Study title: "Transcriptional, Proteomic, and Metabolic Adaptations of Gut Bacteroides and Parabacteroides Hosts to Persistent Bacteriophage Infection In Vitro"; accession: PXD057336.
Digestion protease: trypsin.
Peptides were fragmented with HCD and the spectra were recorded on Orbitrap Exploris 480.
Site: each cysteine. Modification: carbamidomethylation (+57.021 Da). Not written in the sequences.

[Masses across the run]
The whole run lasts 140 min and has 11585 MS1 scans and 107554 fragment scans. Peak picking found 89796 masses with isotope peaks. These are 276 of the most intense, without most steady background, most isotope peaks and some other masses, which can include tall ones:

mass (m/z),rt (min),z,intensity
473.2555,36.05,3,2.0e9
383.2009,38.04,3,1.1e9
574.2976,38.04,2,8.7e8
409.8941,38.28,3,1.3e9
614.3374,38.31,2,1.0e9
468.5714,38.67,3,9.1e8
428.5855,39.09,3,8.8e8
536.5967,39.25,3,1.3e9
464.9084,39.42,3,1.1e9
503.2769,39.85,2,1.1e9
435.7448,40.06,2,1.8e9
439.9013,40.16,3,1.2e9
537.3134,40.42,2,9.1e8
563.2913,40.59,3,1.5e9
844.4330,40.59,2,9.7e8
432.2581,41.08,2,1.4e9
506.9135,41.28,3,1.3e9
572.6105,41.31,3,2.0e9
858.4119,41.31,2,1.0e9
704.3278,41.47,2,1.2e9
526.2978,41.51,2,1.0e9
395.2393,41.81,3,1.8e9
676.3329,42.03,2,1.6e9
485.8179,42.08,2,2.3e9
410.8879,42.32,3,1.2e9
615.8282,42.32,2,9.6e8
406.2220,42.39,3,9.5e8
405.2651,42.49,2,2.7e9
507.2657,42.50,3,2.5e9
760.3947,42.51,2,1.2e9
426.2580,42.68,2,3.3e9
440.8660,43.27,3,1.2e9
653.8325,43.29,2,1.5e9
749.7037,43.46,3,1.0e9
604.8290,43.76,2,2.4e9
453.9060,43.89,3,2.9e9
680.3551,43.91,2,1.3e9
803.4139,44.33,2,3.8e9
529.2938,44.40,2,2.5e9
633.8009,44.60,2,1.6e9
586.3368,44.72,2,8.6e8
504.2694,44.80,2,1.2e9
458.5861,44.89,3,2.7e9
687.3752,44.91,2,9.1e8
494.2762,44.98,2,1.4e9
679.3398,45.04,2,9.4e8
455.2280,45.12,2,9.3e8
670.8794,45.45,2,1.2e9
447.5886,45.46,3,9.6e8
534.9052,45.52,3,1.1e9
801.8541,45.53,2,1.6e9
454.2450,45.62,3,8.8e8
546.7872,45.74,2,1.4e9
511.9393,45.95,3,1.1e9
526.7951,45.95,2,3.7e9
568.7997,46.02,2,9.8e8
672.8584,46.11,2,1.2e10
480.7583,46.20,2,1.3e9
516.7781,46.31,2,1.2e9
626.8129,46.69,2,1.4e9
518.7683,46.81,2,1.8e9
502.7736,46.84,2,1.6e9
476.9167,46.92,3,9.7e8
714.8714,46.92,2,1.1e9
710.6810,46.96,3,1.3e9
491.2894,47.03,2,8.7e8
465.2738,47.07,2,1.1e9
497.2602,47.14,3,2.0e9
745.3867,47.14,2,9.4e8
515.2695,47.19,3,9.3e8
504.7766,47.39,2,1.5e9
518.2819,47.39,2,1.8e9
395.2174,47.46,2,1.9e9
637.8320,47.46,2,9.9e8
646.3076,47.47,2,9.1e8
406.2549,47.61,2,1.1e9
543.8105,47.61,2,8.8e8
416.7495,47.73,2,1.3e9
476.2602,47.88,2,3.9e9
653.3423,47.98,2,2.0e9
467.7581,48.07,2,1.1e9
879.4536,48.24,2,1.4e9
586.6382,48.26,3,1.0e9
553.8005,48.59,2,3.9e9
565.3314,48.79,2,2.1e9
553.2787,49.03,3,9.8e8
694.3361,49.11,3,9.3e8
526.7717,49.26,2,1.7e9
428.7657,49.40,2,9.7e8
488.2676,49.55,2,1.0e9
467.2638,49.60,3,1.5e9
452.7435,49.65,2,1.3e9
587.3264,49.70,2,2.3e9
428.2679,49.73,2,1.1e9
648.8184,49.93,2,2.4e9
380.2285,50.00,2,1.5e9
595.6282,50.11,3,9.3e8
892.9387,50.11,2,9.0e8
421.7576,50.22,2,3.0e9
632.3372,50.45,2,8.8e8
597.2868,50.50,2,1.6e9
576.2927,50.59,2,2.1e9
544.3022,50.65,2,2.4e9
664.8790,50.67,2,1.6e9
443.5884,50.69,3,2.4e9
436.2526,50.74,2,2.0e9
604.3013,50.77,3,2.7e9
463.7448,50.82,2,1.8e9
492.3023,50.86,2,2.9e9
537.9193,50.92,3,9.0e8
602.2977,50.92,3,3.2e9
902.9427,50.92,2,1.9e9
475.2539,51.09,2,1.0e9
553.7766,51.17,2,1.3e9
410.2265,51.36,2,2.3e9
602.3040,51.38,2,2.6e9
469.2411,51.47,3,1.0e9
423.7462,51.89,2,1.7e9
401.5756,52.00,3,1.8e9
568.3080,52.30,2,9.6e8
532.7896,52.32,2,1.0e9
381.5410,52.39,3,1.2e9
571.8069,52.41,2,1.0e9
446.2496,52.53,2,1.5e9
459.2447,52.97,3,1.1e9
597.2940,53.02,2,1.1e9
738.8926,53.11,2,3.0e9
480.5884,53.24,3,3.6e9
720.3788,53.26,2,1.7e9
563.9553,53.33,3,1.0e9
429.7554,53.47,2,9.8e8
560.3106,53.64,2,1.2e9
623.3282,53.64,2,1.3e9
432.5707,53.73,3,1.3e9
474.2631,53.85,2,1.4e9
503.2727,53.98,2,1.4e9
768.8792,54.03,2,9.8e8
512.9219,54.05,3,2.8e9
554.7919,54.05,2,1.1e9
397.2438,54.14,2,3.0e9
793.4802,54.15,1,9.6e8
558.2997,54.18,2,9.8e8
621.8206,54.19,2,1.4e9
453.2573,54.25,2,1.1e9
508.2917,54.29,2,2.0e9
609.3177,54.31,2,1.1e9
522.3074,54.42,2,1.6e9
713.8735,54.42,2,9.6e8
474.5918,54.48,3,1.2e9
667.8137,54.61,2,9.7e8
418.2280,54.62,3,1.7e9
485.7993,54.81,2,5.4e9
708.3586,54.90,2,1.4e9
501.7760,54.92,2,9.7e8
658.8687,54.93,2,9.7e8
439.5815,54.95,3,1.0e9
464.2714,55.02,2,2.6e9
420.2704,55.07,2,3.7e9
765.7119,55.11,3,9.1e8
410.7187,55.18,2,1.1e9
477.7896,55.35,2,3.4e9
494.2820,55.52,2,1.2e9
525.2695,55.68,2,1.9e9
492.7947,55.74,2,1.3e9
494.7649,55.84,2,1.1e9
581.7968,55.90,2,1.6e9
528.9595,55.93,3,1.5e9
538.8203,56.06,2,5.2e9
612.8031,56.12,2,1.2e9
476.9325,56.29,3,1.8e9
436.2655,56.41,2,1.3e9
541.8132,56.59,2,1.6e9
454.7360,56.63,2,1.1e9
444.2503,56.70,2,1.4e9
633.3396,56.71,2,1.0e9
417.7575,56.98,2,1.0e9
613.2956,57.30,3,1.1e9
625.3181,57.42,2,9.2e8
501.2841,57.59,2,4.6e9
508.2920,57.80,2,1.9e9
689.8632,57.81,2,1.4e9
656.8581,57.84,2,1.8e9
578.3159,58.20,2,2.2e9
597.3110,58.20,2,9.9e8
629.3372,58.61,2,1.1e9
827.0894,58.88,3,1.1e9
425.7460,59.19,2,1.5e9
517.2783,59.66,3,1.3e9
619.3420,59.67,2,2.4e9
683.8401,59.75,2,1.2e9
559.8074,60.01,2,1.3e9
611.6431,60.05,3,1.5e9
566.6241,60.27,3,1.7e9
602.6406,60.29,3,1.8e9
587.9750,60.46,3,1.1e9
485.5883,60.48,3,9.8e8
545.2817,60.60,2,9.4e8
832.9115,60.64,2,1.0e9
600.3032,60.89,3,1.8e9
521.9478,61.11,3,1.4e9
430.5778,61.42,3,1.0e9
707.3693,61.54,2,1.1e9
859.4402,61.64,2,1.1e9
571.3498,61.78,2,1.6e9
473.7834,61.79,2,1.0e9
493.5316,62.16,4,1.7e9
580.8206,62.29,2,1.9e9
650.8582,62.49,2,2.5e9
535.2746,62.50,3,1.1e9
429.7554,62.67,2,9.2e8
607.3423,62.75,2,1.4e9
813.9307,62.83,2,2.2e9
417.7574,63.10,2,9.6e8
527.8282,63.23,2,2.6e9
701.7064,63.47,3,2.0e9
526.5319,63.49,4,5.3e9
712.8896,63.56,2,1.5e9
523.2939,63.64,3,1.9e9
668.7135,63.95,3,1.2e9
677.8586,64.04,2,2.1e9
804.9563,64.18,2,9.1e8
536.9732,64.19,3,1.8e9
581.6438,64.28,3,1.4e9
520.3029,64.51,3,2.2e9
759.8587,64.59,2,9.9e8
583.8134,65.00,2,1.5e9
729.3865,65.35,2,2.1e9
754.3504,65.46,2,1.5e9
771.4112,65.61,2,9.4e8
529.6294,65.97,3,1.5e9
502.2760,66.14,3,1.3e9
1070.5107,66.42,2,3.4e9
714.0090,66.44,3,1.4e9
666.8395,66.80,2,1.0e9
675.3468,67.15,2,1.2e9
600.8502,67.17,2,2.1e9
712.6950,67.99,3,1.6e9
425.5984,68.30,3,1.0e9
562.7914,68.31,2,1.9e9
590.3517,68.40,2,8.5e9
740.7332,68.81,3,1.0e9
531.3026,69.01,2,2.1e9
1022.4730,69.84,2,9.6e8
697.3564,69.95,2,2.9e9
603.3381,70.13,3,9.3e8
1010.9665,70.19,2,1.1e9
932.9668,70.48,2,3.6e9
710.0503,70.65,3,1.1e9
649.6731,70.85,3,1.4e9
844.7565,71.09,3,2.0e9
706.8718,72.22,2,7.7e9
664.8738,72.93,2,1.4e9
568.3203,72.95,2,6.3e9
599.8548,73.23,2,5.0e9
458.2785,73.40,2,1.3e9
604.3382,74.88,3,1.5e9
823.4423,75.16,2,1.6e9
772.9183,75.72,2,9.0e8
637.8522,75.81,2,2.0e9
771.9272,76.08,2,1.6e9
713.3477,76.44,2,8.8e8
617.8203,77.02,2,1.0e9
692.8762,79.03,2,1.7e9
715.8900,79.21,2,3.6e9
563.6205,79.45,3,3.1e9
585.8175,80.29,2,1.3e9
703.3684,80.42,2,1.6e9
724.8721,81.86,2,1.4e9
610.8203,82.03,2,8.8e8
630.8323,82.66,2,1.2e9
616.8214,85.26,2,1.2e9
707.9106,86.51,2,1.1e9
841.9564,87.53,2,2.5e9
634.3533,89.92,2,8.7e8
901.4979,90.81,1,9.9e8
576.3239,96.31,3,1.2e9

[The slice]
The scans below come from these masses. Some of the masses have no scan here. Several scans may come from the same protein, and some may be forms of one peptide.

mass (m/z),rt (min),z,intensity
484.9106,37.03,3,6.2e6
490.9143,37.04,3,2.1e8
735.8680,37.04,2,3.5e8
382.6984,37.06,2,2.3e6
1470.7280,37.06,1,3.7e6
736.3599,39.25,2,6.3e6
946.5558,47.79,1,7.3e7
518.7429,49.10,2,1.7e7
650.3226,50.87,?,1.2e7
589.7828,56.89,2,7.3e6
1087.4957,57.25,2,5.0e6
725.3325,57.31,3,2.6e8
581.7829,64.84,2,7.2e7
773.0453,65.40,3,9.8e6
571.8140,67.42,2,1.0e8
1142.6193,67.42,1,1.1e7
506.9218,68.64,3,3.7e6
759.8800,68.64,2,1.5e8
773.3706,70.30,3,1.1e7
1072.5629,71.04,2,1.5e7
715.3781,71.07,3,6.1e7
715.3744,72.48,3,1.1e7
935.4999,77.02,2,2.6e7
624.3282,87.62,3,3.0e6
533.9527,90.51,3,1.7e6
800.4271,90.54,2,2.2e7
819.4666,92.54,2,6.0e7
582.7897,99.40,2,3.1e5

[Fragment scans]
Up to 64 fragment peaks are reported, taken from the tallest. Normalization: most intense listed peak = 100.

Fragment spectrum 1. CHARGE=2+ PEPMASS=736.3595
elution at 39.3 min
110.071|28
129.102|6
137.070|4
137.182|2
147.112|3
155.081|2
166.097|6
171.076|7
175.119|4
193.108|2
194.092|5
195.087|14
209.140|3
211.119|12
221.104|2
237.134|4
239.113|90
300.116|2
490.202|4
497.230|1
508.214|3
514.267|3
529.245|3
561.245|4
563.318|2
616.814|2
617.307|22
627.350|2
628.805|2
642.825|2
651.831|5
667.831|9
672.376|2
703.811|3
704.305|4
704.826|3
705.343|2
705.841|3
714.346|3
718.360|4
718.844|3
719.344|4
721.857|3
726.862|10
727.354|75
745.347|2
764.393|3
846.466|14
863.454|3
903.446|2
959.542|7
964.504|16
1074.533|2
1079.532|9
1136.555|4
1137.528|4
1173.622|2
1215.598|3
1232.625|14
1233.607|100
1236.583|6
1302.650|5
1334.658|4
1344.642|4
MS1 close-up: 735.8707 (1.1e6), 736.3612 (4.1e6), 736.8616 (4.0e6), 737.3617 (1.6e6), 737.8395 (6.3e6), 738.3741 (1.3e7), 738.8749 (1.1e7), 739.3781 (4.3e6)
Explained peaks: 175.12 y1 +R, 563.32 y5, 764.39 y7 +SN, 863.45 y8 +V, 964.50 y9 +T, 1079.53 y10 +N[Deamidated], 1136.56 y11 +G, 1233.61 y12 +P, 617.31 y12 2+, 1334.66 y13 +T, 667.83 y13 2+, 239.11 b2 +HT, 508.21 b5 +PGN[Deamidated], 1215.60 y12-H2O, 221.10 b2-H2O, 490.20 b5-H2O, 211.12 a2, 727.35 prec-H2O 2+, 155.08 internal PG, 110.07 imm. H
Top hit: HTPGN[Deamidated]TVSNLSSTR
Certainty: 0.99

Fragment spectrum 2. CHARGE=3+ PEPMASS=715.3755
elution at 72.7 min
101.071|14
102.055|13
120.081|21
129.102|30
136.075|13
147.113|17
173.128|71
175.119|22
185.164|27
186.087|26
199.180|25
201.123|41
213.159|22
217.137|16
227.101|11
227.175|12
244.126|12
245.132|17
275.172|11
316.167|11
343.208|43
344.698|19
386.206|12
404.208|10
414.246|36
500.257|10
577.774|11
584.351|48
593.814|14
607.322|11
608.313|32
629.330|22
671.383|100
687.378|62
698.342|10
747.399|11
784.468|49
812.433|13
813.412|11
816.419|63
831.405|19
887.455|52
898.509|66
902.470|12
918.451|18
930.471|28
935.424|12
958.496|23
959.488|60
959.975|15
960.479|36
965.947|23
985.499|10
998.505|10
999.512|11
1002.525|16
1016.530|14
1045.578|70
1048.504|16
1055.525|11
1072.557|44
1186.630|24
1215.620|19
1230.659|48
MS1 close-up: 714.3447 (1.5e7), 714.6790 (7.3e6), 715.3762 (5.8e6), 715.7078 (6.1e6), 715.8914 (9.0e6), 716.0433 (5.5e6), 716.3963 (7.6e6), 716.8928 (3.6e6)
Explained peaks: 175.12 y1 +R, 687.38 y6, 816.42 y7 +E, 887.46 y8 +A, 958.50 y9 +A, 227.18 b2 +LL, 812.43 b7, 959.49 b8 +F, 1186.63 b10 +LN, 593.81 b10 2+, 629.33 b11 2+ +A, 985.50 b18 2+, 1055.53 y10-NH3, 199.18 a2, 1072.56 prec 2+, 102.06 imm. E, 120.08 imm. F
Top hit: LLNERGEFLNAAEGNEVLR
Certainty: 0.99
Probable co-eluting peptide: LRMEVDSVPEELDEISRK (3+, m/z 715.70): 147.11 y1, 747.40 y6, 831.41 b7, 930.47 b8, 1215.62 y10

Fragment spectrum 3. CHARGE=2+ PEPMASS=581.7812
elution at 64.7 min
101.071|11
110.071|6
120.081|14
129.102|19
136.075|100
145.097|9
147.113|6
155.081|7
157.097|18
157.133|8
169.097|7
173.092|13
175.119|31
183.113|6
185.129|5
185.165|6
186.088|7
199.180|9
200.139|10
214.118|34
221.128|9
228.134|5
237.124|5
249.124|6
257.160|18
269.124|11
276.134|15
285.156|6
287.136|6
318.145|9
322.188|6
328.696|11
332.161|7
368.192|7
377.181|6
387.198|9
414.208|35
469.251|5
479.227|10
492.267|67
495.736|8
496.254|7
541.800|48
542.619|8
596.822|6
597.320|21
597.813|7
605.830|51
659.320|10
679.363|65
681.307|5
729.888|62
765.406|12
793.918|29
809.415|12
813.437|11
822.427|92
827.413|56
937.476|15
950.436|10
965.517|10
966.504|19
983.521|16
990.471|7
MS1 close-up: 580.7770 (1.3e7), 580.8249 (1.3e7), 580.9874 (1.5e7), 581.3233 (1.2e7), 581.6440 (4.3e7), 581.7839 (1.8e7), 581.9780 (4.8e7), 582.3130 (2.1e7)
Explained peaks: 147.11 y1 +K, 496.25 y4 +FMA, 659.32 y5 +Y, 827.41 y7 +PA, 414.21 y7 2+, 990.47 y8 +Y, 495.74 y8 2+, 173.09 b2 +AT, 129.10 y1-H2O, 200.14 y2-H2O, 332.16 y3-NH3, 479.23 y4-NH3, 155.08 b2-H2O, 318.15 b3-H2O, 145.10 a2, 681.31 internal PAYFMA, 120.08 imm. F, 136.08 imm. Y
Top hit: ATYPAYFMAK
Certainty: 0.99
Probable co-eluting peptide: VGGATFQVPTEIRPDR (3+, m/z 581.64): 157.10 b2, 175.12 y1, 214.12 b3, 285.16 b4, 387.20 y3, 983.52 y8

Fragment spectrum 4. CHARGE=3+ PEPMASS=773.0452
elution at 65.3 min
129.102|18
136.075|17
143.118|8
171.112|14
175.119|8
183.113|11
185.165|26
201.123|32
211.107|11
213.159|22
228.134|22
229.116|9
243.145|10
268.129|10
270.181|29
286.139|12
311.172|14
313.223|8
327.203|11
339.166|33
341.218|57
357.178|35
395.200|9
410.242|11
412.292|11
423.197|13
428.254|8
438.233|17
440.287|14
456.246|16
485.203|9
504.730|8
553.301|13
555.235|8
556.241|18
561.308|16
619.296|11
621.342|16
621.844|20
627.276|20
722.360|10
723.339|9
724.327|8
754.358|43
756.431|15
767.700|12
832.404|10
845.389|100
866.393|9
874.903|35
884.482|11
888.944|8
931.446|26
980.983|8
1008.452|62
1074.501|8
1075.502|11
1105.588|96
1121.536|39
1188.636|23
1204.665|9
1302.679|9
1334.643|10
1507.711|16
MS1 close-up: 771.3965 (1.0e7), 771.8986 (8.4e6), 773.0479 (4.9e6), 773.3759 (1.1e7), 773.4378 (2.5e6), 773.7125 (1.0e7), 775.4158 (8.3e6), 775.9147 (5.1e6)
Explained peaks: 175.12 y1 +R, 395.20 y3 +YG, 619.30 y5 +SH, 845.39 y7 +PE, 423.20 y7 2+, 1008.45 y8 +Y, 504.73 y8 2+, 1121.54 y9 +I, 1334.64 y12 +GGV, 874.90 y17 2+, 931.45 y18 2+ +I, 980.98 y19 2+ +V, 229.12 b2 +EV, 286.14 b3 +G, 357.18 b4 +A, 456.25 b5 +V, 866.39 y17-NH3 2+, 211.11 b2-H2O, 268.13 b3-H2O, 339.17 b4-H2O, 438.23 b5-H2O, 201.12 a2, 185.17 internal VI-CO, 213.16 internal VI, 228.13 internal VGA, 327.20 internal VGAV, 136.08 imm. Y
Top hit: EVGAVIGGEGNGGVIYPESHYGR
Certainty: 0.99
Probable co-eluting peptide: GIVAVPEVGEVYKGK (2+, m/z 772.94): 171.11 b2, 270.18 b3, 341.22 b4, 440.29 b5, 1105.59 y10

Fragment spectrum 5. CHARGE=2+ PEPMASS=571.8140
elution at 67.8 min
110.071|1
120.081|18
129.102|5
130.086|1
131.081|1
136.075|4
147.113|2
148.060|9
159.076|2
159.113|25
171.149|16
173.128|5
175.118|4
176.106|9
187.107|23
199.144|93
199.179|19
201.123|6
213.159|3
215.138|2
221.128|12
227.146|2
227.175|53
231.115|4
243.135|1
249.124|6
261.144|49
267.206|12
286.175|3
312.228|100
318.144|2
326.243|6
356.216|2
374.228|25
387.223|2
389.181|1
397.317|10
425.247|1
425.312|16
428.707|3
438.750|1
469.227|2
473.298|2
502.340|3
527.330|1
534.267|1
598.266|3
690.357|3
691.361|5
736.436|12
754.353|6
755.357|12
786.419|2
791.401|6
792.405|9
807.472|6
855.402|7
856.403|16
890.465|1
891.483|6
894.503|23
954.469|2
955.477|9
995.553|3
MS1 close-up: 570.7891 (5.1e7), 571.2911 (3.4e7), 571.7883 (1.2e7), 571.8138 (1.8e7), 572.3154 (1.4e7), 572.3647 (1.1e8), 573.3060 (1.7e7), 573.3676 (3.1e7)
Explained peaks: 175.12 y1 +R, 502.34 y4 +TLI, 736.44 y6 +YA, 807.47 y7 +A, 894.50 y8 +S, 995.55 y9 +T, 249.12 b2 +FT, 438.75 y8-H2O 2+, 231.12 b2-H2O, 318.14 b3-H2O, 389.18 b4-H2O, 221.13 a2, 120.08 imm. F, 136.08 imm. Y
Top hit: FTSAYATLIR
Certainty: 0.90
Probable co-eluting peptide: SVVTGVEM[Oxidation]FR (2+, m/z 570.79): 187.11 b2, 286.18 b3, 387.22 b4, 469.23 y3, 598.27 y4, 754.35 y6, 855.40 y7, 954.47 y8

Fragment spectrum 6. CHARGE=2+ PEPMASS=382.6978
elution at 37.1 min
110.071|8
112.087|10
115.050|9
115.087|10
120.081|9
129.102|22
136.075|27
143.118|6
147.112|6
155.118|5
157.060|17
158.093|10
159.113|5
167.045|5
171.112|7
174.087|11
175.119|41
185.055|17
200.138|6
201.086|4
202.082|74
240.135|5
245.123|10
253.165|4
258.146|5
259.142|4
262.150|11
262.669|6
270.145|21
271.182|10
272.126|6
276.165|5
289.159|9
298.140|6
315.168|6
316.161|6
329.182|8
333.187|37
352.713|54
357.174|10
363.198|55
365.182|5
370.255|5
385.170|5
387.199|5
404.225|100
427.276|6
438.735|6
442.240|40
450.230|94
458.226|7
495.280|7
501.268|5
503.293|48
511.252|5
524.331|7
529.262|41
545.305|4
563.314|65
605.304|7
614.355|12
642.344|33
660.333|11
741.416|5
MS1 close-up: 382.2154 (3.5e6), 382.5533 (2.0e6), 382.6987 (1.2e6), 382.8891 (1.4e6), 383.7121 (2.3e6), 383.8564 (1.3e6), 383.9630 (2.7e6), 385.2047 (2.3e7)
Explained peaks: 175.12 y1 +R, 276.17 y2 +T, 363.20 y3 +S, 450.23 y4 +S, 563.31 y5 +L, 202.08 b2 +SN, 315.17 b3 +L, 158.09 y1-NH3, 259.14 y2-NH3, 545.31 y5-H2O, 660.33 y6-NH3, 185.06 b2-NH3, 298.14 b3-NH3, 385.17 b4-NH3, 174.09 a2, 112.09 imm. R-NH3
Top hit: SNLSSTR
Certainty: 0.98

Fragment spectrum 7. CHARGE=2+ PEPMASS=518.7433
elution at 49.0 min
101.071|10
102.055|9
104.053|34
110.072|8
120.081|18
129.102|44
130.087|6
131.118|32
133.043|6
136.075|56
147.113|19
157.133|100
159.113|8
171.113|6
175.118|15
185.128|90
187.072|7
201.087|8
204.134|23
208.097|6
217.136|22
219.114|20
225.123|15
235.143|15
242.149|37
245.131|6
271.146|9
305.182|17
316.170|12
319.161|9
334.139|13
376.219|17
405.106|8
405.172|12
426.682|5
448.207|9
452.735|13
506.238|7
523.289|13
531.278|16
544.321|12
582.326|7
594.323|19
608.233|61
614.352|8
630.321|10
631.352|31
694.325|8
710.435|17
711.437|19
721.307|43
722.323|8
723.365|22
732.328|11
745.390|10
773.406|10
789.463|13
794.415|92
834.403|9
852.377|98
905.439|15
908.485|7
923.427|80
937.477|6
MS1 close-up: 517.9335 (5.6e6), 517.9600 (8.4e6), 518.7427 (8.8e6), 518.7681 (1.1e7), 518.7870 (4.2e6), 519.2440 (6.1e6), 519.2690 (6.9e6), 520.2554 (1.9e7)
Explained peaks: 147.11 y1 +K, 204.13 y2 +G, 319.16 y3 +D, 448.21 y4 +E, 608.23 y5 +C, 426.68 y7 2+ +MI, 185.13 b2 +LA, 316.17 b3 +M, 129.10 y1-H2O, 130.09 y1-NH3, 157.13 a2, 405.11 internal CED, 102.06 imm. E, 104.05 imm. M, 133.04 imm. C(cam)
Top hit: LAMICEDGK
Certainty: 0.99

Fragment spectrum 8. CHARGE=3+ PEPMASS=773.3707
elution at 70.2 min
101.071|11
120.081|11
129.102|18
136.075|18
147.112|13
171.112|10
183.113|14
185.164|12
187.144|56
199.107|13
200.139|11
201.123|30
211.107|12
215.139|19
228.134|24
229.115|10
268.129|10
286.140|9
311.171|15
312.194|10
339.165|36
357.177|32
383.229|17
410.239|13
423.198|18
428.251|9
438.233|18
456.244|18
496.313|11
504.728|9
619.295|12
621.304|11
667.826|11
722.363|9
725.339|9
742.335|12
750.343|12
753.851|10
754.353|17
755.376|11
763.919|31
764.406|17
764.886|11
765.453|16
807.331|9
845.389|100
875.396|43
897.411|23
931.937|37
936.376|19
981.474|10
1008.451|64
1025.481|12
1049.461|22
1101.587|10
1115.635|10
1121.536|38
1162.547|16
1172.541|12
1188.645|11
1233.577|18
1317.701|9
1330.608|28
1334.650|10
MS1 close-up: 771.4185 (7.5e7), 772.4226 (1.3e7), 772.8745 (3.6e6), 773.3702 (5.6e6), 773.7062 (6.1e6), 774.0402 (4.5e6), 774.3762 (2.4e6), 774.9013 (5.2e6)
Relative to scan 4, the neutral mass is about 0.98 Da heavier. Shared peaks include that scan's b5, y5, y7, y7 2+, y8, y8 2+, y9 and y12. Shifted by that mass, divided by the ion's charge: scan 4's y17 2+ to 875.40, y18 2+ to 931.94, y19 2+ to 981.47.
Explained peaks: 619.30 y5, 845.39 y7 +PE, 423.20 y7 2+, 1008.45 y8 +Y, 504.73 y8 2+, 1121.54 y9 +I, 1334.65 y12 +GGV, 667.83 y12 2+, 725.34 y13 2+ +N[Deamidated], 753.85 y14 2+ +G, 875.40 y17 2+ +GGE, 931.94 y18 2+ +I, 981.47 y19 2+ +V, 229.12 b2 +EV, 286.14 b3 +G, 357.18 b4 +A, 456.24 b5 +V, 211.11 b2-H2O, 268.13 b3-H2O, 339.17 b4-H2O, 438.23 b5-H2O, 201.12 a2, 428.25 a5, 171.11 internal AV, 228.13 internal VGA, 136.08 imm. Y, 754.35 y14 2+ M+1
Top hit: EVGAVIGGEGN[Deamidated]GGVIYPESHYGR
Certainty: 0.99

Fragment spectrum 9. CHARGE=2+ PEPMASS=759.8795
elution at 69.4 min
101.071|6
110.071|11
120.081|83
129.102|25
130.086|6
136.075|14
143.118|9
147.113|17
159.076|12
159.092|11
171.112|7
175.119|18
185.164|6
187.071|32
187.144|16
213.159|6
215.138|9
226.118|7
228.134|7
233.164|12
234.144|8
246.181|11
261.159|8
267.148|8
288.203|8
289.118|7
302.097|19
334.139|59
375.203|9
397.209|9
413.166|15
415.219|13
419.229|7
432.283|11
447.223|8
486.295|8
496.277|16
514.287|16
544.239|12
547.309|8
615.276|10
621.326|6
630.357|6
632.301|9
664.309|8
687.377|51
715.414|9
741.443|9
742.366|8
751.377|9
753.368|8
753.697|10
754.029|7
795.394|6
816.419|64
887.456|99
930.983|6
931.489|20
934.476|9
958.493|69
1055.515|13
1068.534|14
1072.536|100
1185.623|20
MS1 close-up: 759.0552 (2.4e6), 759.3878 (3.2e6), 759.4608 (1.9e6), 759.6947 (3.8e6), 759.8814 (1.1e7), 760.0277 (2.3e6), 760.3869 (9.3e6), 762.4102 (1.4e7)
Relative to scan 2, this peptide measures about 625.36 Da lighter. Shared peaks include scan 2's y1, y6, y7, y8 and y9. Moved by the same mass: that scan's b7 to 187.07 (b2 here).
Explained peaks: 175.12 y1 +R, 288.20 y2 +L, 630.36 y5 +NEV, 687.38 y6 +G, 816.42 y7 +E, 887.46 y8 +A, 958.49 y9 +A, 1072.54 y10 +N, 1185.62 y11 +L, 187.07 b2 +GE, 334.14 b3 +F, 447.22 b4 +L, 632.30 b6 +NA, 1055.52 y10-NH3, 544.24 b5-NH3, 615.28 b6-NH3, 159.08 a2, 419.23 a4, 185.16 internal VL-CO, 213.16 internal VL, 228.13 internal LN, 233.16 internal FL-CO, 261.16 internal FL, 375.20 internal FLN, 120.08 imm. F
Top hit: GEFLNAAEGNEVLR
Certainty: 0.99

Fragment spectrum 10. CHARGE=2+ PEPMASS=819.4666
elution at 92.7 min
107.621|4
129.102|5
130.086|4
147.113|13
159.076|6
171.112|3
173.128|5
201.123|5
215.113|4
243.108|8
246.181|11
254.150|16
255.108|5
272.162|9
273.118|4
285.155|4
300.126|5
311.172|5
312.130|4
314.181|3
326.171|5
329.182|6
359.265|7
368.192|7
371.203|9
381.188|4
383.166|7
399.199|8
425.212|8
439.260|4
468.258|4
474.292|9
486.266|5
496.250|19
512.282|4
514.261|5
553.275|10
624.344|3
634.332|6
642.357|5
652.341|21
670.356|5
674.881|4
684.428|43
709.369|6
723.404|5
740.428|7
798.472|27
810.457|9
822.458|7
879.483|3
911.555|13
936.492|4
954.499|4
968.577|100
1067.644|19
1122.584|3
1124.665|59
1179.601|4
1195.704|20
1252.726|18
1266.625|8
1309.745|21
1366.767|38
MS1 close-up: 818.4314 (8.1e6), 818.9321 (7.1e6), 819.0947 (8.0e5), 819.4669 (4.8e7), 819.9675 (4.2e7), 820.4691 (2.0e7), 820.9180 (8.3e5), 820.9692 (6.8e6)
Explained peaks: 147.11 y1 +K, 246.18 y2 +V, 359.27 y3 +I, 474.29 y4 +D, 684.43 y6 +PL, 798.47 y7 +N, 911.56 y8 +L, 968.58 y9 +G, 1067.64 y10 +V, 1124.67 y11 +G, 1195.70 y12 +A, 1252.73 y13 +G, 1309.75 y14 +G, 1366.77 y15 +G, 740.43 y16 2+ +I, 159.08 b2 +GT, 272.16 b3 +I, 329.18 b4 +G, 514.26 b7 +GGA, 670.36 b9 +GV, 954.50 b12 +GLN, 129.10 y1-H2O, 130.09 y1-NH3, 674.88 y15-H2O 2+, 254.15 b3-H2O, 311.17 b4-H2O, 368.19 b5-H2O, 425.21 b6-H2O, 496.25 b7-H2O, 553.28 b8-H2O, 652.34 b9-H2O, 709.37 b10-H2O, 936.49 b12-H2O, 486.27 a7, 642.36 a9, 810.46 prec-H2O 2+, 171.11 internal IG, 243.11 internal GGGA, 285.16 internal GLN, 326.17 internal PLD
Top hit: GTIGGGAGVGLNPLDIVK
Certainty: 0.99

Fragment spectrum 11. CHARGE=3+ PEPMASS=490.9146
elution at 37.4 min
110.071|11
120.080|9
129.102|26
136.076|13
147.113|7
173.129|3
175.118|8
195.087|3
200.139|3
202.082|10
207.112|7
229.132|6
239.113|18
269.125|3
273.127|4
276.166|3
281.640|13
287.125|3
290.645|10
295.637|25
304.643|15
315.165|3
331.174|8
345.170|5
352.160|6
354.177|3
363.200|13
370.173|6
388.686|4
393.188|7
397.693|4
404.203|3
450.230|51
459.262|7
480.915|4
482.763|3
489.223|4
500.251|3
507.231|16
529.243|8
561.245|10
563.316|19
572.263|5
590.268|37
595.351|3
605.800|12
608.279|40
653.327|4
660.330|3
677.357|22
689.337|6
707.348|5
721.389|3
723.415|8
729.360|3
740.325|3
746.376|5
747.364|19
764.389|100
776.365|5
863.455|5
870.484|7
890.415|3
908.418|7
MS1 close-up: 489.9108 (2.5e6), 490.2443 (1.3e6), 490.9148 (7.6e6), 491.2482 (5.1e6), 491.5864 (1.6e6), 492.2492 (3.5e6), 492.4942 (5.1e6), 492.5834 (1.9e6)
Against scan 1, the neutral mass is about 0.98 Da lighter. Recurring here: scan 1's b2, y1, y5, y7 and y8. Moved by the same mass: scan 1's b5 to 507.23.
Explained peaks: 175.12 y1 +R, 276.17 y2 +T, 363.20 y3 +S, 450.23 y4 +S, 563.32 y5 +L, 677.36 y6 +N, 764.39 y7 +S, 863.46 y8 +V, 482.76 y9 2+ +T, 239.11 b2 +HT, 393.19 b4 +PG, 507.23 b5 +N, 608.28 b6 +T, 304.64 b6 2+, 707.35 b7 +V, 354.18 b7 2+, 397.69 b8 2+ +S, 908.42 b9 +N, 660.33 y6-NH3, 746.38 y7-H2O, 747.36 y7-NH3, 489.22 b5-H2O, 590.27 b6-H2O, 295.64 b6-H2O 2+, 689.34 b7-H2O, 345.17 b7-H2O 2+, 776.37 b8-H2O, 388.69 b8-H2O 2+, 890.42 b9-H2O, 202.08 internal SN, 269.13 internal PGN, 315.17 internal NTV, 370.17 internal TPGN, 110.07 imm. H
Top hit: HTPGNTVSNLSSTR
Certainty: 0.99

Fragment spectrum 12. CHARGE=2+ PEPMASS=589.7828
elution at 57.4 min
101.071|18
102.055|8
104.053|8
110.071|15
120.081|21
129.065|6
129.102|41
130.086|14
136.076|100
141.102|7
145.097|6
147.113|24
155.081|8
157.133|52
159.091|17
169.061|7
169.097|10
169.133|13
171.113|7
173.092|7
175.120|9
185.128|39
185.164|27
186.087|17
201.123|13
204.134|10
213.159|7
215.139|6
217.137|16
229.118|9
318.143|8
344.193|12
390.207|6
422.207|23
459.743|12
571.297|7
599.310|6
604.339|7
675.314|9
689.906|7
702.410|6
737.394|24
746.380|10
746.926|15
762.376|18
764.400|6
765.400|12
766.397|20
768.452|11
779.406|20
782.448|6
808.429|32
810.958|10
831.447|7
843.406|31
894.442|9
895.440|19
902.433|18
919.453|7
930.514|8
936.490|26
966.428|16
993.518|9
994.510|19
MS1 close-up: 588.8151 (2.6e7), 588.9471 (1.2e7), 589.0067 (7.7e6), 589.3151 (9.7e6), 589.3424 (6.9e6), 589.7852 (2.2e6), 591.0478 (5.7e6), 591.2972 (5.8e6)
Against scan 3, this peptide measures about 16.00 Da heavier. Recurring here: scan 3's b2 and y1. Moved by the same mass, divided by the ion's charge: that scan's y5 to 675.31, y7 to 843.41, y7 2+ to 422.21.
Explained peaks: 147.11 y1 +K, 675.31 y5, 843.41 y7 +PA, 422.21 y7 2+, 173.09 b2 +AT, 129.10 y1-H2O, 130.09 y1-NH3, 201.12 y2-NH3, 779.41 y7-CH4SO, 390.21 y7-CH4SO 2+, 155.08 b2-H2O, 318.14 b3-H2O, 145.10 a2, 104.05 imm. M, 120.08 imm. F, 136.08 imm. Y
Top hit: ATYPAYFM[Oxidation]AK
Certainty: 0.90

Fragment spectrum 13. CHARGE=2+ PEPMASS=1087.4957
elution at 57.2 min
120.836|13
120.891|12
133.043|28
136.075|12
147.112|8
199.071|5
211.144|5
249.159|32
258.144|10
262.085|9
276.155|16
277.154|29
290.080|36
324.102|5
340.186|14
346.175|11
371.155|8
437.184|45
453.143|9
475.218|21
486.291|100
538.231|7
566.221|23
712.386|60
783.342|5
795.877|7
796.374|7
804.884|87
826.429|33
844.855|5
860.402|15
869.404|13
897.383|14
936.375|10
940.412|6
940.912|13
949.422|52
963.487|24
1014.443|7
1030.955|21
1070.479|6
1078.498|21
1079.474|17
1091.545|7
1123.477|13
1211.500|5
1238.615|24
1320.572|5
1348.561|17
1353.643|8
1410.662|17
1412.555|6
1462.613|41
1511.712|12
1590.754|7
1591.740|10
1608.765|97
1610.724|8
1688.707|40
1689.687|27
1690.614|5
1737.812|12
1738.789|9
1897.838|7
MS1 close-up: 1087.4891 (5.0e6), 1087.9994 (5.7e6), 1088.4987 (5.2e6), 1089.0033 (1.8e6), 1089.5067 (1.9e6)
Explained peaks: 147.11 y1 +K, 276.16 y2 +E, 486.29 y4 +PL, 712.39 y6 +PE, 826.43 y7 +N, 963.49 y8 +H, 1091.55 y9 +Q, 1238.62 y10 +F, 1353.64 y11 +D, 1410.66 y12 +G, 1511.71 y13 +T, 1608.77 y14 +P, 804.88 y14 2+, 1737.81 y15 +E, 869.40 y15 2+, 1897.84 y16 +C, 949.42 y16 2+, 1030.96 y17 2+ +Y, 277.15 b2 +LY, 437.18 b3 +C, 566.22 b4 +E, 936.38 b8, 1211.50 b10 +FQ, 1348.56 b11 +H, 1462.61 b12 +N, 1688.71 b14 +PE, 844.86 b14 2+, 1014.44 b17 2+ +PLE, 258.14 y2-H2O, 1590.75 y14-H2O, 1591.74 y14-NH3, 795.88 y14-H2O 2+, 796.37 y14-NH3 2+, 860.40 y15-H2O 2+, 940.41 y16-H2O 2+, 940.91 b16-H2O 2+, 249.16 a2, 538.23 a4, 1320.57 a11, 1078.50 prec-H2O 2+, 211.14 internal PL, 262.09 internal CE-CO, 290.08 internal CE, 324.10 internal YC, 340.19 internal EPL, 371.16 internal PTGD, 453.14 internal YCE, 133.04 imm. C(cam), 136.08 imm. Y
Top hit: LYCEPTGDFQHNPEPLEK
Certainty: 0.99

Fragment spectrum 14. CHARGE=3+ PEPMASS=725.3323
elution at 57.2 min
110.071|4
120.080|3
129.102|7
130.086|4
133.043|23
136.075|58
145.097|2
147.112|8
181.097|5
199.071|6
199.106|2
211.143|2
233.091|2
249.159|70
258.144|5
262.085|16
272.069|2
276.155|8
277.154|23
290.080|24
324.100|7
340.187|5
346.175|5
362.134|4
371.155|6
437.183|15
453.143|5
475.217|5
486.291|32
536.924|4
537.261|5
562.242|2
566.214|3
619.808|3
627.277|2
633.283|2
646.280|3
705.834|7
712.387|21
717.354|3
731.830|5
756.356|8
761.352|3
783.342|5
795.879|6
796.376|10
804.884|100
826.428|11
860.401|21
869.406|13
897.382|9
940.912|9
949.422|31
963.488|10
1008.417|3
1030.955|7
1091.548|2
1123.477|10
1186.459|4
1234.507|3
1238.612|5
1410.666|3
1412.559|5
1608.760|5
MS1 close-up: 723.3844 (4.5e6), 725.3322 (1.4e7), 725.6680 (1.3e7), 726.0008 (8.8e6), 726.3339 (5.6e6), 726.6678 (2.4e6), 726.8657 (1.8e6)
Same neutral mass as scan 13, in a different charge state and at about the same time. The peaks in common include that scan's y9, y10, y12, y14, y14 2+, y15 2+, y16 2+ and y17 2+.
Explained peaks: 147.11 y1 +K, 276.16 y2 +E, 486.29 y4 +PL, 712.39 y6 +PE, 826.43 y7 +N, 963.49 y8 +H, 1091.55 y9 +Q, 1238.61 y10 +F, 619.81 y10 2+, 1410.67 y12 +GD, 705.83 y12 2+, 756.36 y13 2+ +T, 1608.76 y14 +P, 804.88 y14 2+, 869.41 y15 2+ +E, 949.42 y16 2+ +C, 633.28 y16 3+, 1030.96 y17 2+ +Y, 277.15 b2 +LY, 437.18 b3 +C, 129.10 y1-H2O, 130.09 y1-NH3, 258.14 y2-H2O, 795.88 y14-H2O 2+, 796.38 y14-NH3 2+, 860.40 y15-H2O 2+, 940.91 b16-H2O 2+, 249.16 a2, 181.10 internal PT-H2O, 199.11 internal PT, 211.14 internal PL, 262.09 internal CE-CO, 272.07 internal CE-H2O, 290.08 internal CE, 324.10 internal YC, 340.19 internal EPL, 371.16 internal PTGD, 453.14 internal YCE, 646.28 internal PTGDFQ, 110.07 imm. H, 120.08 imm. F, 133.04 imm. C(cam), 136.08 imm. Y
Top hit: LYCEPTGDFQHNPEPLEK
Certainty: 0.99

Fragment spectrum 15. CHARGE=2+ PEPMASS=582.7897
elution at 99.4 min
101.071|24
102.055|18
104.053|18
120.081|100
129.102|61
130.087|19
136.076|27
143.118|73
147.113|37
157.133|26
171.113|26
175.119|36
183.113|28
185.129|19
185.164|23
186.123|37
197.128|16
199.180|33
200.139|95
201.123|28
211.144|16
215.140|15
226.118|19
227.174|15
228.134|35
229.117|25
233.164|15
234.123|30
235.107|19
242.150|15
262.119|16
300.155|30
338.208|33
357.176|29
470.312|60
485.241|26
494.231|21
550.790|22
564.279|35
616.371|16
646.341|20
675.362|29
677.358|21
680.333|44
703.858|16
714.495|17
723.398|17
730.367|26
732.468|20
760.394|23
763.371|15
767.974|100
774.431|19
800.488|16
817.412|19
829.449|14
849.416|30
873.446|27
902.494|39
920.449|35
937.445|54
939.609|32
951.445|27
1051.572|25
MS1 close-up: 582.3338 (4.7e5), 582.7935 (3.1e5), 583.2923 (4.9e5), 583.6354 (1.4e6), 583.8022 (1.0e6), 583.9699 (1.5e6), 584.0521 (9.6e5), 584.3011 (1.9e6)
Explained peaks: 147.11 y1 +K, 937.45 y8, 228.13 b2 +NL, 129.10 y1-H2O, 130.09 y1-NH3, 873.45 y8-CH4SO, 200.14 a2, 550.79 prec-CH4SO 2+, 104.05 imm. M
Top hit: NLGDIM[Oxidation]NLMK
Certainty: 0.40
Lower-ranked matches: NLGDIMNLM[Oxidation]K 0.20; none of these 0.40
Probable co-eluting peptide: IKVEEMVAGDIGCTVK (3+, m/z 583.63): 564.28 y5, 829.45 b7, 849.42 y8, 920.45 y9

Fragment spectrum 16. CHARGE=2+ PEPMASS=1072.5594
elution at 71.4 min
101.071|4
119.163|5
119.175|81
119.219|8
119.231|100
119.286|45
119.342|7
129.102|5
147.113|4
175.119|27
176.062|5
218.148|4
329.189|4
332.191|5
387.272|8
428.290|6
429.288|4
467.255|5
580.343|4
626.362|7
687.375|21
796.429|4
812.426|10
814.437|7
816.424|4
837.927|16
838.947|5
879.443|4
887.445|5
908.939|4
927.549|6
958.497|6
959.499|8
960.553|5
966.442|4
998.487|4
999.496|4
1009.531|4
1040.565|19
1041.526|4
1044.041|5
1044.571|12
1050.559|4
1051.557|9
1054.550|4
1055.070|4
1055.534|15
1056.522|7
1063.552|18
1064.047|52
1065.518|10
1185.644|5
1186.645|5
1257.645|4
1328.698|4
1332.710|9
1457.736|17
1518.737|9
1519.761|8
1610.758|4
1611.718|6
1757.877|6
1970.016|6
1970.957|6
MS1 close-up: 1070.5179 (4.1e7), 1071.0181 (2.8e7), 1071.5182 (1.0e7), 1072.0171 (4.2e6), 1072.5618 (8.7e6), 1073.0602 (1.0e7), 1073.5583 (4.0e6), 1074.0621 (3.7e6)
Same neutral mass as scan 2, at another charge. The peaks in common include scan 2's b7, b8, b10, y1, y6, y7, y8 and y9.
Explained peaks: 175.12 y1 +R, 387.27 y3 +VL, 687.38 y6 +GNE, 816.42 y7 +E, 887.45 y8 +A, 958.50 y9 +A, 1185.64 y11 +LN, 1332.71 y12 +F, 1518.74 y14 +GE, 837.93 y15 2+ +R, 626.36 b5, 812.43 b7 +GE, 959.50 b8 +F, 1186.65 b10 +LN, 1257.65 b11 +A, 1328.70 b12 +A, 1457.74 b13 +E, 1757.88 b16 +GNE, 879.44 b16 2+, 1970.02 b18 +VL, 1054.55 b9-H2O, 1055.53 b9-NH3, 1063.55 prec-H2O 2+, 1064.05 prec-NH3 2+
Top hit: LLNERGEFLNAAEGNEVLR
Certainty: 0.99

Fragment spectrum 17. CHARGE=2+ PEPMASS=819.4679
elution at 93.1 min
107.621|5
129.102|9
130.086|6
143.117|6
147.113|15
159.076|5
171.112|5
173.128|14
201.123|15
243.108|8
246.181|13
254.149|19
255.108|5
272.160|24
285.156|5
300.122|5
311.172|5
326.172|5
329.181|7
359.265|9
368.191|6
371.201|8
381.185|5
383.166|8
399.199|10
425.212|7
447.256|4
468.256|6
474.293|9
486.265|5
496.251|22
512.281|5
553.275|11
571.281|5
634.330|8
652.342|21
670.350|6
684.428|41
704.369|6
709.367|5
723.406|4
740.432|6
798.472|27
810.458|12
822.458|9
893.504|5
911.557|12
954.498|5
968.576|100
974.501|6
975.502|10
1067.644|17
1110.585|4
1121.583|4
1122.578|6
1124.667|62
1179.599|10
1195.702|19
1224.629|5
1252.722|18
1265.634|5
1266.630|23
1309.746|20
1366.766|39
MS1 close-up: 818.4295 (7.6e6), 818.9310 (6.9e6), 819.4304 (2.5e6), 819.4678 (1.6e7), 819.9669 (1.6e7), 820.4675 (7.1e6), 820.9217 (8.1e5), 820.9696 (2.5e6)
The same precursor as scan 10 and at about the same time. The peaks in common include scan 10's y9, y10, y11, y12, y13, y14, y15 and y16 2+.
Explained peaks: 147.11 y1 +K, 246.18 y2 +V, 359.27 y3 +I, 474.29 y4 +D, 684.43 y6 +PL, 798.47 y7 +N, 911.56 y8 +L, 968.58 y9 +G, 1067.64 y10 +V, 1124.67 y11 +G, 1195.70 y12 +A, 1252.72 y13 +G, 1309.75 y14 +G, 1366.77 y15 +G, 740.43 y16 2+ +I, 159.08 b2 +GT, 272.16 b3 +I, 329.18 b4 +G, 571.28 b8, 670.35 b9 +V, 954.50 b12 +GLN, 129.10 y1-H2O, 130.09 y1-NH3, 254.15 b3-H2O, 311.17 b4-H2O, 368.19 b5-H2O, 425.21 b6-H2O, 496.25 b7-H2O, 553.28 b8-H2O, 652.34 b9-H2O, 709.37 b10-H2O, 810.46 prec-H2O 2+, 143.12 internal IG-CO, 171.11 internal IG, 243.11 internal GGGA, 285.16 internal GLN, 326.17 internal PLD
Top hit: GTIGGGAGVGLNPLDIVK
Certainty: 0.99

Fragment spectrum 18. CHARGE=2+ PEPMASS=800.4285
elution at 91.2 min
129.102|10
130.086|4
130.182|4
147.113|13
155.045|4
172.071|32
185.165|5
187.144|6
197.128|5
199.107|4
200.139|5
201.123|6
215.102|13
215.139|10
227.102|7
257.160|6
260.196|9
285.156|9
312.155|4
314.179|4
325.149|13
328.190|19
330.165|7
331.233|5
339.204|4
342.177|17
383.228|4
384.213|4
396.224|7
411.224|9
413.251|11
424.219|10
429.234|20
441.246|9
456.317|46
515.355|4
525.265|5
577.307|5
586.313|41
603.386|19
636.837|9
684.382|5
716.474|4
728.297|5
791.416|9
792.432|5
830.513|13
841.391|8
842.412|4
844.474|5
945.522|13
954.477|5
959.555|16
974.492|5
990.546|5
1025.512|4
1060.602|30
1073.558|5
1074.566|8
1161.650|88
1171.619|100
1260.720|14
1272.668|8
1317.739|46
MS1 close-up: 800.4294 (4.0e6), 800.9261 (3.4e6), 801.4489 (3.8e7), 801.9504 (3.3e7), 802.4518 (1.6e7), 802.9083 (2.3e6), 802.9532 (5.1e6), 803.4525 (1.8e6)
Explained peaks: 147.11 y1 +K, 331.23 y3 +LA, 515.36 y5 +AI, 844.47 y8 +DVD, 945.52 y9 +T, 1074.57 y10 +E, 1171.62 y11 +P, 586.31 y11 2+, 1272.67 y12 +T, 636.84 y12 2+, 215.10 b2 +VD, 328.19 b3 +L, 429.23 b4 +T, 129.10 y1-H2O, 130.09 y1-NH3, 200.14 y2-H2O, 201.12 y2-NH3, 577.31 y11-H2O 2+, 411.22 b4-H2O, 791.42 prec-H2O 2+, 312.16 internal DLT-H2O, 330.17 internal DLT
Top hit: VDLTPETDVDAILAK
Certainty: 0.99

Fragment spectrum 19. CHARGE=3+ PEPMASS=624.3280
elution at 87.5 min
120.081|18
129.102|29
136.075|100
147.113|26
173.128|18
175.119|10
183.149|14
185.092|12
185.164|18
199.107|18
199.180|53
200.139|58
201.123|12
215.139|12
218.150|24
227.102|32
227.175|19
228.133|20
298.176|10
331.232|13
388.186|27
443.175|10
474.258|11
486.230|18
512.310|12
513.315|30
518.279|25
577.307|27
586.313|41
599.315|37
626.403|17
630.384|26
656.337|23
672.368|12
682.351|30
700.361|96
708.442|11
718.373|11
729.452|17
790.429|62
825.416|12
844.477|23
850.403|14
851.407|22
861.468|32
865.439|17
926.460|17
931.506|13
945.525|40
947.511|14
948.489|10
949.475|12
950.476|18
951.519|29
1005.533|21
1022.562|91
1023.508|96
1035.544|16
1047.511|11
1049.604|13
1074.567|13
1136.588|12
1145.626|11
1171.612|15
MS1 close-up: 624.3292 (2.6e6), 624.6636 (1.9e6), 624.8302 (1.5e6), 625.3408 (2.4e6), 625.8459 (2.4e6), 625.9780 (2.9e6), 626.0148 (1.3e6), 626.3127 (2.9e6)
Against scan 18, this peptide measures about 271.12 Da heavier. Recurring here: scan 18's y1, y3, y8, y9, y10, y11 and y11 2+. Shifted by that mass: scan 18's b2 to 486.23 (b4 here), b3 to 599.32 (b5 here), b4 to 700.36 (b6 here).
Explained peaks: 147.11 y1 +K, 218.15 y2 +A, 331.23 y3 +L, 630.38 y6 +DAI, 729.45 y7 +V, 844.48 y8 +D, 945.53 y9 +T, 1074.57 y10 +E, 1171.61 y11 +P, 586.31 y11 2+, 486.23 b4, 599.32 b5 +L, 700.36 b6 +T, 926.46 b8 +PE, 129.10 y1-H2O, 200.14 y2-H2O, 201.12 y2-NH3, 577.31 y11-H2O 2+, 682.35 b6-H2O, 672.37 a6, 443.18 internal PETD
Top hit: N[Deamidated]RVDLTPETDVDAILAK
Certainty: 0.90

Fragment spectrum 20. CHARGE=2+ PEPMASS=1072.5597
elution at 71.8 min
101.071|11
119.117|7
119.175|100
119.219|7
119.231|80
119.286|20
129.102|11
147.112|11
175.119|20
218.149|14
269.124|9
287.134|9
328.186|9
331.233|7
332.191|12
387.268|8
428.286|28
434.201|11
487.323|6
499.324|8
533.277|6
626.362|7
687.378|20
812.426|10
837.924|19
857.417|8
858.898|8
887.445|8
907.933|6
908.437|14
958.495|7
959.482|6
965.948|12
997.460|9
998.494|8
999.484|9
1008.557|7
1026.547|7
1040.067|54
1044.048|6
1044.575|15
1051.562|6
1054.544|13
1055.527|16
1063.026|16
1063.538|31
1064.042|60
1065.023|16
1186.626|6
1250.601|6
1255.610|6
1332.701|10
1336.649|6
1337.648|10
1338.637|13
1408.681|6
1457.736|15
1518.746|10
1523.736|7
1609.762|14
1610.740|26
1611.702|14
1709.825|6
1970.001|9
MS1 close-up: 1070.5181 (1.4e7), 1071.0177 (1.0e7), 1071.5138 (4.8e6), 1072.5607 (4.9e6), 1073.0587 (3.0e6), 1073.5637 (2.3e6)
Same neutral mass as scan 2, in a different charge state. Recurring here: scan 2's b7, b8, b10, y1, y6, y8 and y9.
Explained peaks: 175.12 y1 +R, 387.27 y3 +VL, 687.38 y6 +GNE, 887.45 y8 +AE, 958.50 y9 +A, 1332.70 y12 +FLN, 1518.75 y14 +GE, 837.92 y15 2+ +R, 626.36 b5, 812.43 b7 +GE, 959.48 b8 +F, 1186.63 b10 +LN, 1457.74 b13 +AAE, 1970.00 b18, 1054.54 y10-H2O, 1055.53 y10-NH3, 1063.54 prec-H2O 2+, 1064.04 prec-NH3 2+
Top hit: LLNERGEFLNAAEGNEVLR
Certainty: 0.99

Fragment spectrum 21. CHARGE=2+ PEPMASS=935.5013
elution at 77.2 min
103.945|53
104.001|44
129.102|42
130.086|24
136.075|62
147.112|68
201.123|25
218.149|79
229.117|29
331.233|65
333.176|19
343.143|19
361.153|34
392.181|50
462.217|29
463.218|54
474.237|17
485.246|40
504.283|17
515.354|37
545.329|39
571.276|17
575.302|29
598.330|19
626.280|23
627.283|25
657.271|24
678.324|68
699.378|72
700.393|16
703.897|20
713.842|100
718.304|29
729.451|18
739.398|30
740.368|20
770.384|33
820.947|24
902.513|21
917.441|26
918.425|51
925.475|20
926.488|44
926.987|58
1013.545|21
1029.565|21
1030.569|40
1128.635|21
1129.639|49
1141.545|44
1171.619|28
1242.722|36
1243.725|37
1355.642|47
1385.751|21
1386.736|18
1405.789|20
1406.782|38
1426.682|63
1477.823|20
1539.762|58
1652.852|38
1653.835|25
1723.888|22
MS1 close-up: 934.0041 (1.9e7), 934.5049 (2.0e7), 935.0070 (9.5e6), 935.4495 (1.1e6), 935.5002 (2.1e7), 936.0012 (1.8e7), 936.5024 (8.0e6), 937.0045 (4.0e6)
Compared with scan 19, this peptide measures about 0.97 Da lighter. The peaks in common include that scan's y1, y2, y3, y7 and y11. Shifted by that mass: scan 19's b4 to 485.25, b5 to 598.33, b6 to 699.38, b8 to 925.48.
Explained peaks: 147.11 y1 +K, 218.15 y2 +A, 331.23 y3 +L, 515.35 y5 +AI, 729.45 y7 +VD, 1171.62 y11, 1385.75 y13 +LT, 485.25 b4, 598.33 b5 +L, 699.38 b6 +T, 925.48 b8 +PE, 1141.55 b10 +TD, 571.28 b10 2+, 1355.64 b12 +VD, 678.32 b12 2+, 1426.68 b13 +A, 713.84 b13 2+, 1539.76 b14 +I, 770.38 b14 2+, 1652.85 b15 +L, 1723.89 b16 +A, 129.10 y1-H2O, 130.09 y1-NH3, 201.12 y2-NH3, 926.49 prec-H2O 2+, 926.99 prec-NH3 2+, 657.27 internal PETDVD
Top hit: NRVDLTPETDVDAILAK
Certainty: 0.99
Probable co-eluting peptide: DLYAYLVQNNKPTSLK (2+, m/z 934.01): 229.12 b2, 392.18 b3, 463.22 b4, 545.33 y5, 626.28 b5, 1029.57 y9, 1128.64 y10

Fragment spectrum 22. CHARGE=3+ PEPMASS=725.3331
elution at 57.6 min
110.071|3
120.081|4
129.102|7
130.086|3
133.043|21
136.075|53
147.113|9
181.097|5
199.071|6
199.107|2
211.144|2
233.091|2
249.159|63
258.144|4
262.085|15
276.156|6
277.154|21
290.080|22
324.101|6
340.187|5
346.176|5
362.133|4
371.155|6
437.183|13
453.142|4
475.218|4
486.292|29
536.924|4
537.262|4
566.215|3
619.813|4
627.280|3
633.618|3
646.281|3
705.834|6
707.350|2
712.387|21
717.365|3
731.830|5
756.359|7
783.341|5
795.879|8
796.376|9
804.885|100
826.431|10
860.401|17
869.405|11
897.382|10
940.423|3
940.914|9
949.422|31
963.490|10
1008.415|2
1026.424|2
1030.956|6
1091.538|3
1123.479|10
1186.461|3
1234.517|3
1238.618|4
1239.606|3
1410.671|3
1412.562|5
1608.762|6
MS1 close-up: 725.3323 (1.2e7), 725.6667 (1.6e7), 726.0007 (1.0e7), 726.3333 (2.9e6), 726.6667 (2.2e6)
The same neutral mass as scan 13, at another charge and at about the same time. Shared peaks include that scan's y9, y10, y12, y14, y14 2+, y15 2+, y16 2+ and y17 2+.
Explained peaks: 147.11 y1 +K, 276.16 y2 +E, 486.29 y4 +PL, 712.39 y6 +PE, 826.43 y7 +N, 963.49 y8 +H, 1091.54 y9 +Q, 1238.62 y10 +F, 619.81 y10 2+, 1410.67 y12 +GD, 705.83 y12 2+, 756.36 y13 2+ +T, 1608.76 y14 +P, 804.89 y14 2+, 869.41 y15 2+ +E, 949.42 y16 2+ +C, 1030.96 y17 2+ +Y, 277.15 b2 +LY, 437.18 b3 +C, 129.10 y1-H2O, 130.09 y1-NH3, 258.14 y2-H2O, 795.88 y14-H2O 2+, 796.38 y14-NH3 2+, 860.40 y15-H2O 2+, 940.42 y16-H2O 2+, 940.91 b16-H2O 2+, 249.16 a2, 181.10 internal PT-H2O, 199.11 internal PT, 211.14 internal PL, 262.09 internal CE-CO, 290.08 internal CE, 324.10 internal YC, 340.19 internal EPL, 371.16 internal PTGD, 453.14 internal YCE, 646.28 internal PTGDFQ, 110.07 imm. H, 120.08 imm. F, 133.04 imm. C(cam), 136.08 imm. Y
Top hit: LYCEPTGDFQHNPEPLEK
Certainty: 0.99

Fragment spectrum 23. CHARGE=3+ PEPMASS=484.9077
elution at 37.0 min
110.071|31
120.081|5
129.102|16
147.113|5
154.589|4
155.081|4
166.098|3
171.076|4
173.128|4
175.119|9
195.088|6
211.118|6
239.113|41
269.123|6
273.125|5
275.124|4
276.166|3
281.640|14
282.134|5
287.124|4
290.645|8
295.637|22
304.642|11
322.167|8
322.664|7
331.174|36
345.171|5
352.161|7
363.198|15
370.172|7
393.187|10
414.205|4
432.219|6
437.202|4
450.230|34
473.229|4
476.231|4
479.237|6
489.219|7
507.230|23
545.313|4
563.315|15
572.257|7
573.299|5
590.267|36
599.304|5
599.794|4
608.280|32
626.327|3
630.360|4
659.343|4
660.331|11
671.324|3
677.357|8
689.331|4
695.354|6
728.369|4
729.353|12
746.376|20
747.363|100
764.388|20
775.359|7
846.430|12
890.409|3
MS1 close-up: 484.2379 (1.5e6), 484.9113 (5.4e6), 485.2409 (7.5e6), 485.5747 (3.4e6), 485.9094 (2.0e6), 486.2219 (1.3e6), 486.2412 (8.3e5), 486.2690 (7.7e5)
Against scan 11, the neutral mass is about 18.02 Da lighter. Shared peaks include that scan's b5, y1, y2, y3, y4, y5, y6 and y7. Moved by the same mass, divided by the ion's charge: that scan's b6 to 590.27, b6 2+ to 295.64, b7 to 689.33, b7 2+ to 345.17, b9 to 890.41.
Explained peaks: 175.12 y1 +R, 276.17 y2 +T, 363.20 y3 +S, 450.23 y4 +S, 563.32 y5 +L, 677.36 y6 +N, 764.39 y7 +S, 239.11 b2 +HT, 393.19 b4 +PG, 507.23 b5 +N, 590.27 b6 +T[Dehydrated], 295.64 b6 2+, 689.33 b7 +V, 345.17 b7 2+, 890.41 b9 +SN, 432.22 y4-H2O, 659.34 y6-H2O, 660.33 y6-NH3, 746.38 y7-H2O, 747.36 y7-NH3, 846.43 y8-NH3, 489.22 b5-H2O, 572.26 b6-H2O, 287.12 b6-NH3 2+, 671.32 b7-H2O, 211.12 a2, 479.24 prec-NH3 3+, 155.08 internal PG, 269.12 internal PGN, 352.16 internal PGNT[Dehydrated], 370.17 internal TPGN, 110.07 imm. H
Top hit: HTPGNT[Dehydrated]VSNLSSTR
Certainty: 0.85
Lower-ranked matches: HTPGNTVS[Dehydrated]NLSSTR 0.05

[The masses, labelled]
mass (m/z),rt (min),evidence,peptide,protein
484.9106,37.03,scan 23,HTPGNT[Dehydrated]VSNLSSTR (site uncertain),glmM
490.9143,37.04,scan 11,HTPGNTVSNLSSTR,glmM
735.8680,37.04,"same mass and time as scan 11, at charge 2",HTPGNTVSNLSSTR,glmM
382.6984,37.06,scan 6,SNLSSTR,glmM
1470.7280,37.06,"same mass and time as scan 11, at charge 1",HTPGNTVSNLSSTR,glmM
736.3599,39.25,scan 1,HTPGN[Deamidated]TVSNLSSTR,glmM
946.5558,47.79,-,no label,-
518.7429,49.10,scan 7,LAMICEDGK,glmM
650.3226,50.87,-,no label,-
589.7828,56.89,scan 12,ATYPAYFM[Oxidation]AK,glmM
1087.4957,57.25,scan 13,LYCEPTGDFQHNPEPLEK,glmM
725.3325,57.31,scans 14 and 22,LYCEPTGDFQHNPEPLEK,glmM
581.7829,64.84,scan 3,ATYPAYFMAK,glmM
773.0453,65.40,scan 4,EVGAVIGGEGNGGVIYPESHYGR,glmM
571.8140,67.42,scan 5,FTSAYATLIR,glmM
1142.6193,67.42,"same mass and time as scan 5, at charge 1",FTSAYATLIR,glmM
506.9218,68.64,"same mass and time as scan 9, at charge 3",GEFLNAAEGNEVLR,glmM
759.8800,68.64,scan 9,GEFLNAAEGNEVLR,glmM
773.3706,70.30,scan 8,EVGAVIGGEGN[Deamidated]GGVIYPESHYGR,glmM
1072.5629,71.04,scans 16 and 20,LLNERGEFLNAAEGNEVLR,glmM
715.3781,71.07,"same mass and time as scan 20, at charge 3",LLNERGEFLNAAEGNEVLR,glmM
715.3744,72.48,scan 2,LLNERGEFLNAAEGNEVLR,glmM
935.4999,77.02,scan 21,NRVDLTPETDVDAILAK,glmM
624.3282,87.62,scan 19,N[Deamidated]RVDLTPETDVDAILAK,glmM
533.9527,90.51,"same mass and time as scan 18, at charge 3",VDLTPETDVDAILAK,glmM
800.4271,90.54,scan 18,VDLTPETDVDAILAK,glmM
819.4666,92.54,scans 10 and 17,GTIGGGAGVGLNPLDIVK,glmM
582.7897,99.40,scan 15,NLGDIM[Oxidation]NLMK (only a guess),"glmM, if the peptide is right"

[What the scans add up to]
- Scans 1, 2, 3, 4, 5, 6, 7, 8, 9, 10, 11, 12, 13, 14, 16, 17, 18, 19, 20, 21, 22 and 23: 12 peptides of Phosphoglucosamine mutase (glmM, A0A414LFX6, Bacteroides intestinalis). These scans cover residues 12-39, 117-135, 213-230, 257-265, 283-296, 325-347 and 372-398 of its 462 residues. Scan 15 may belong here too.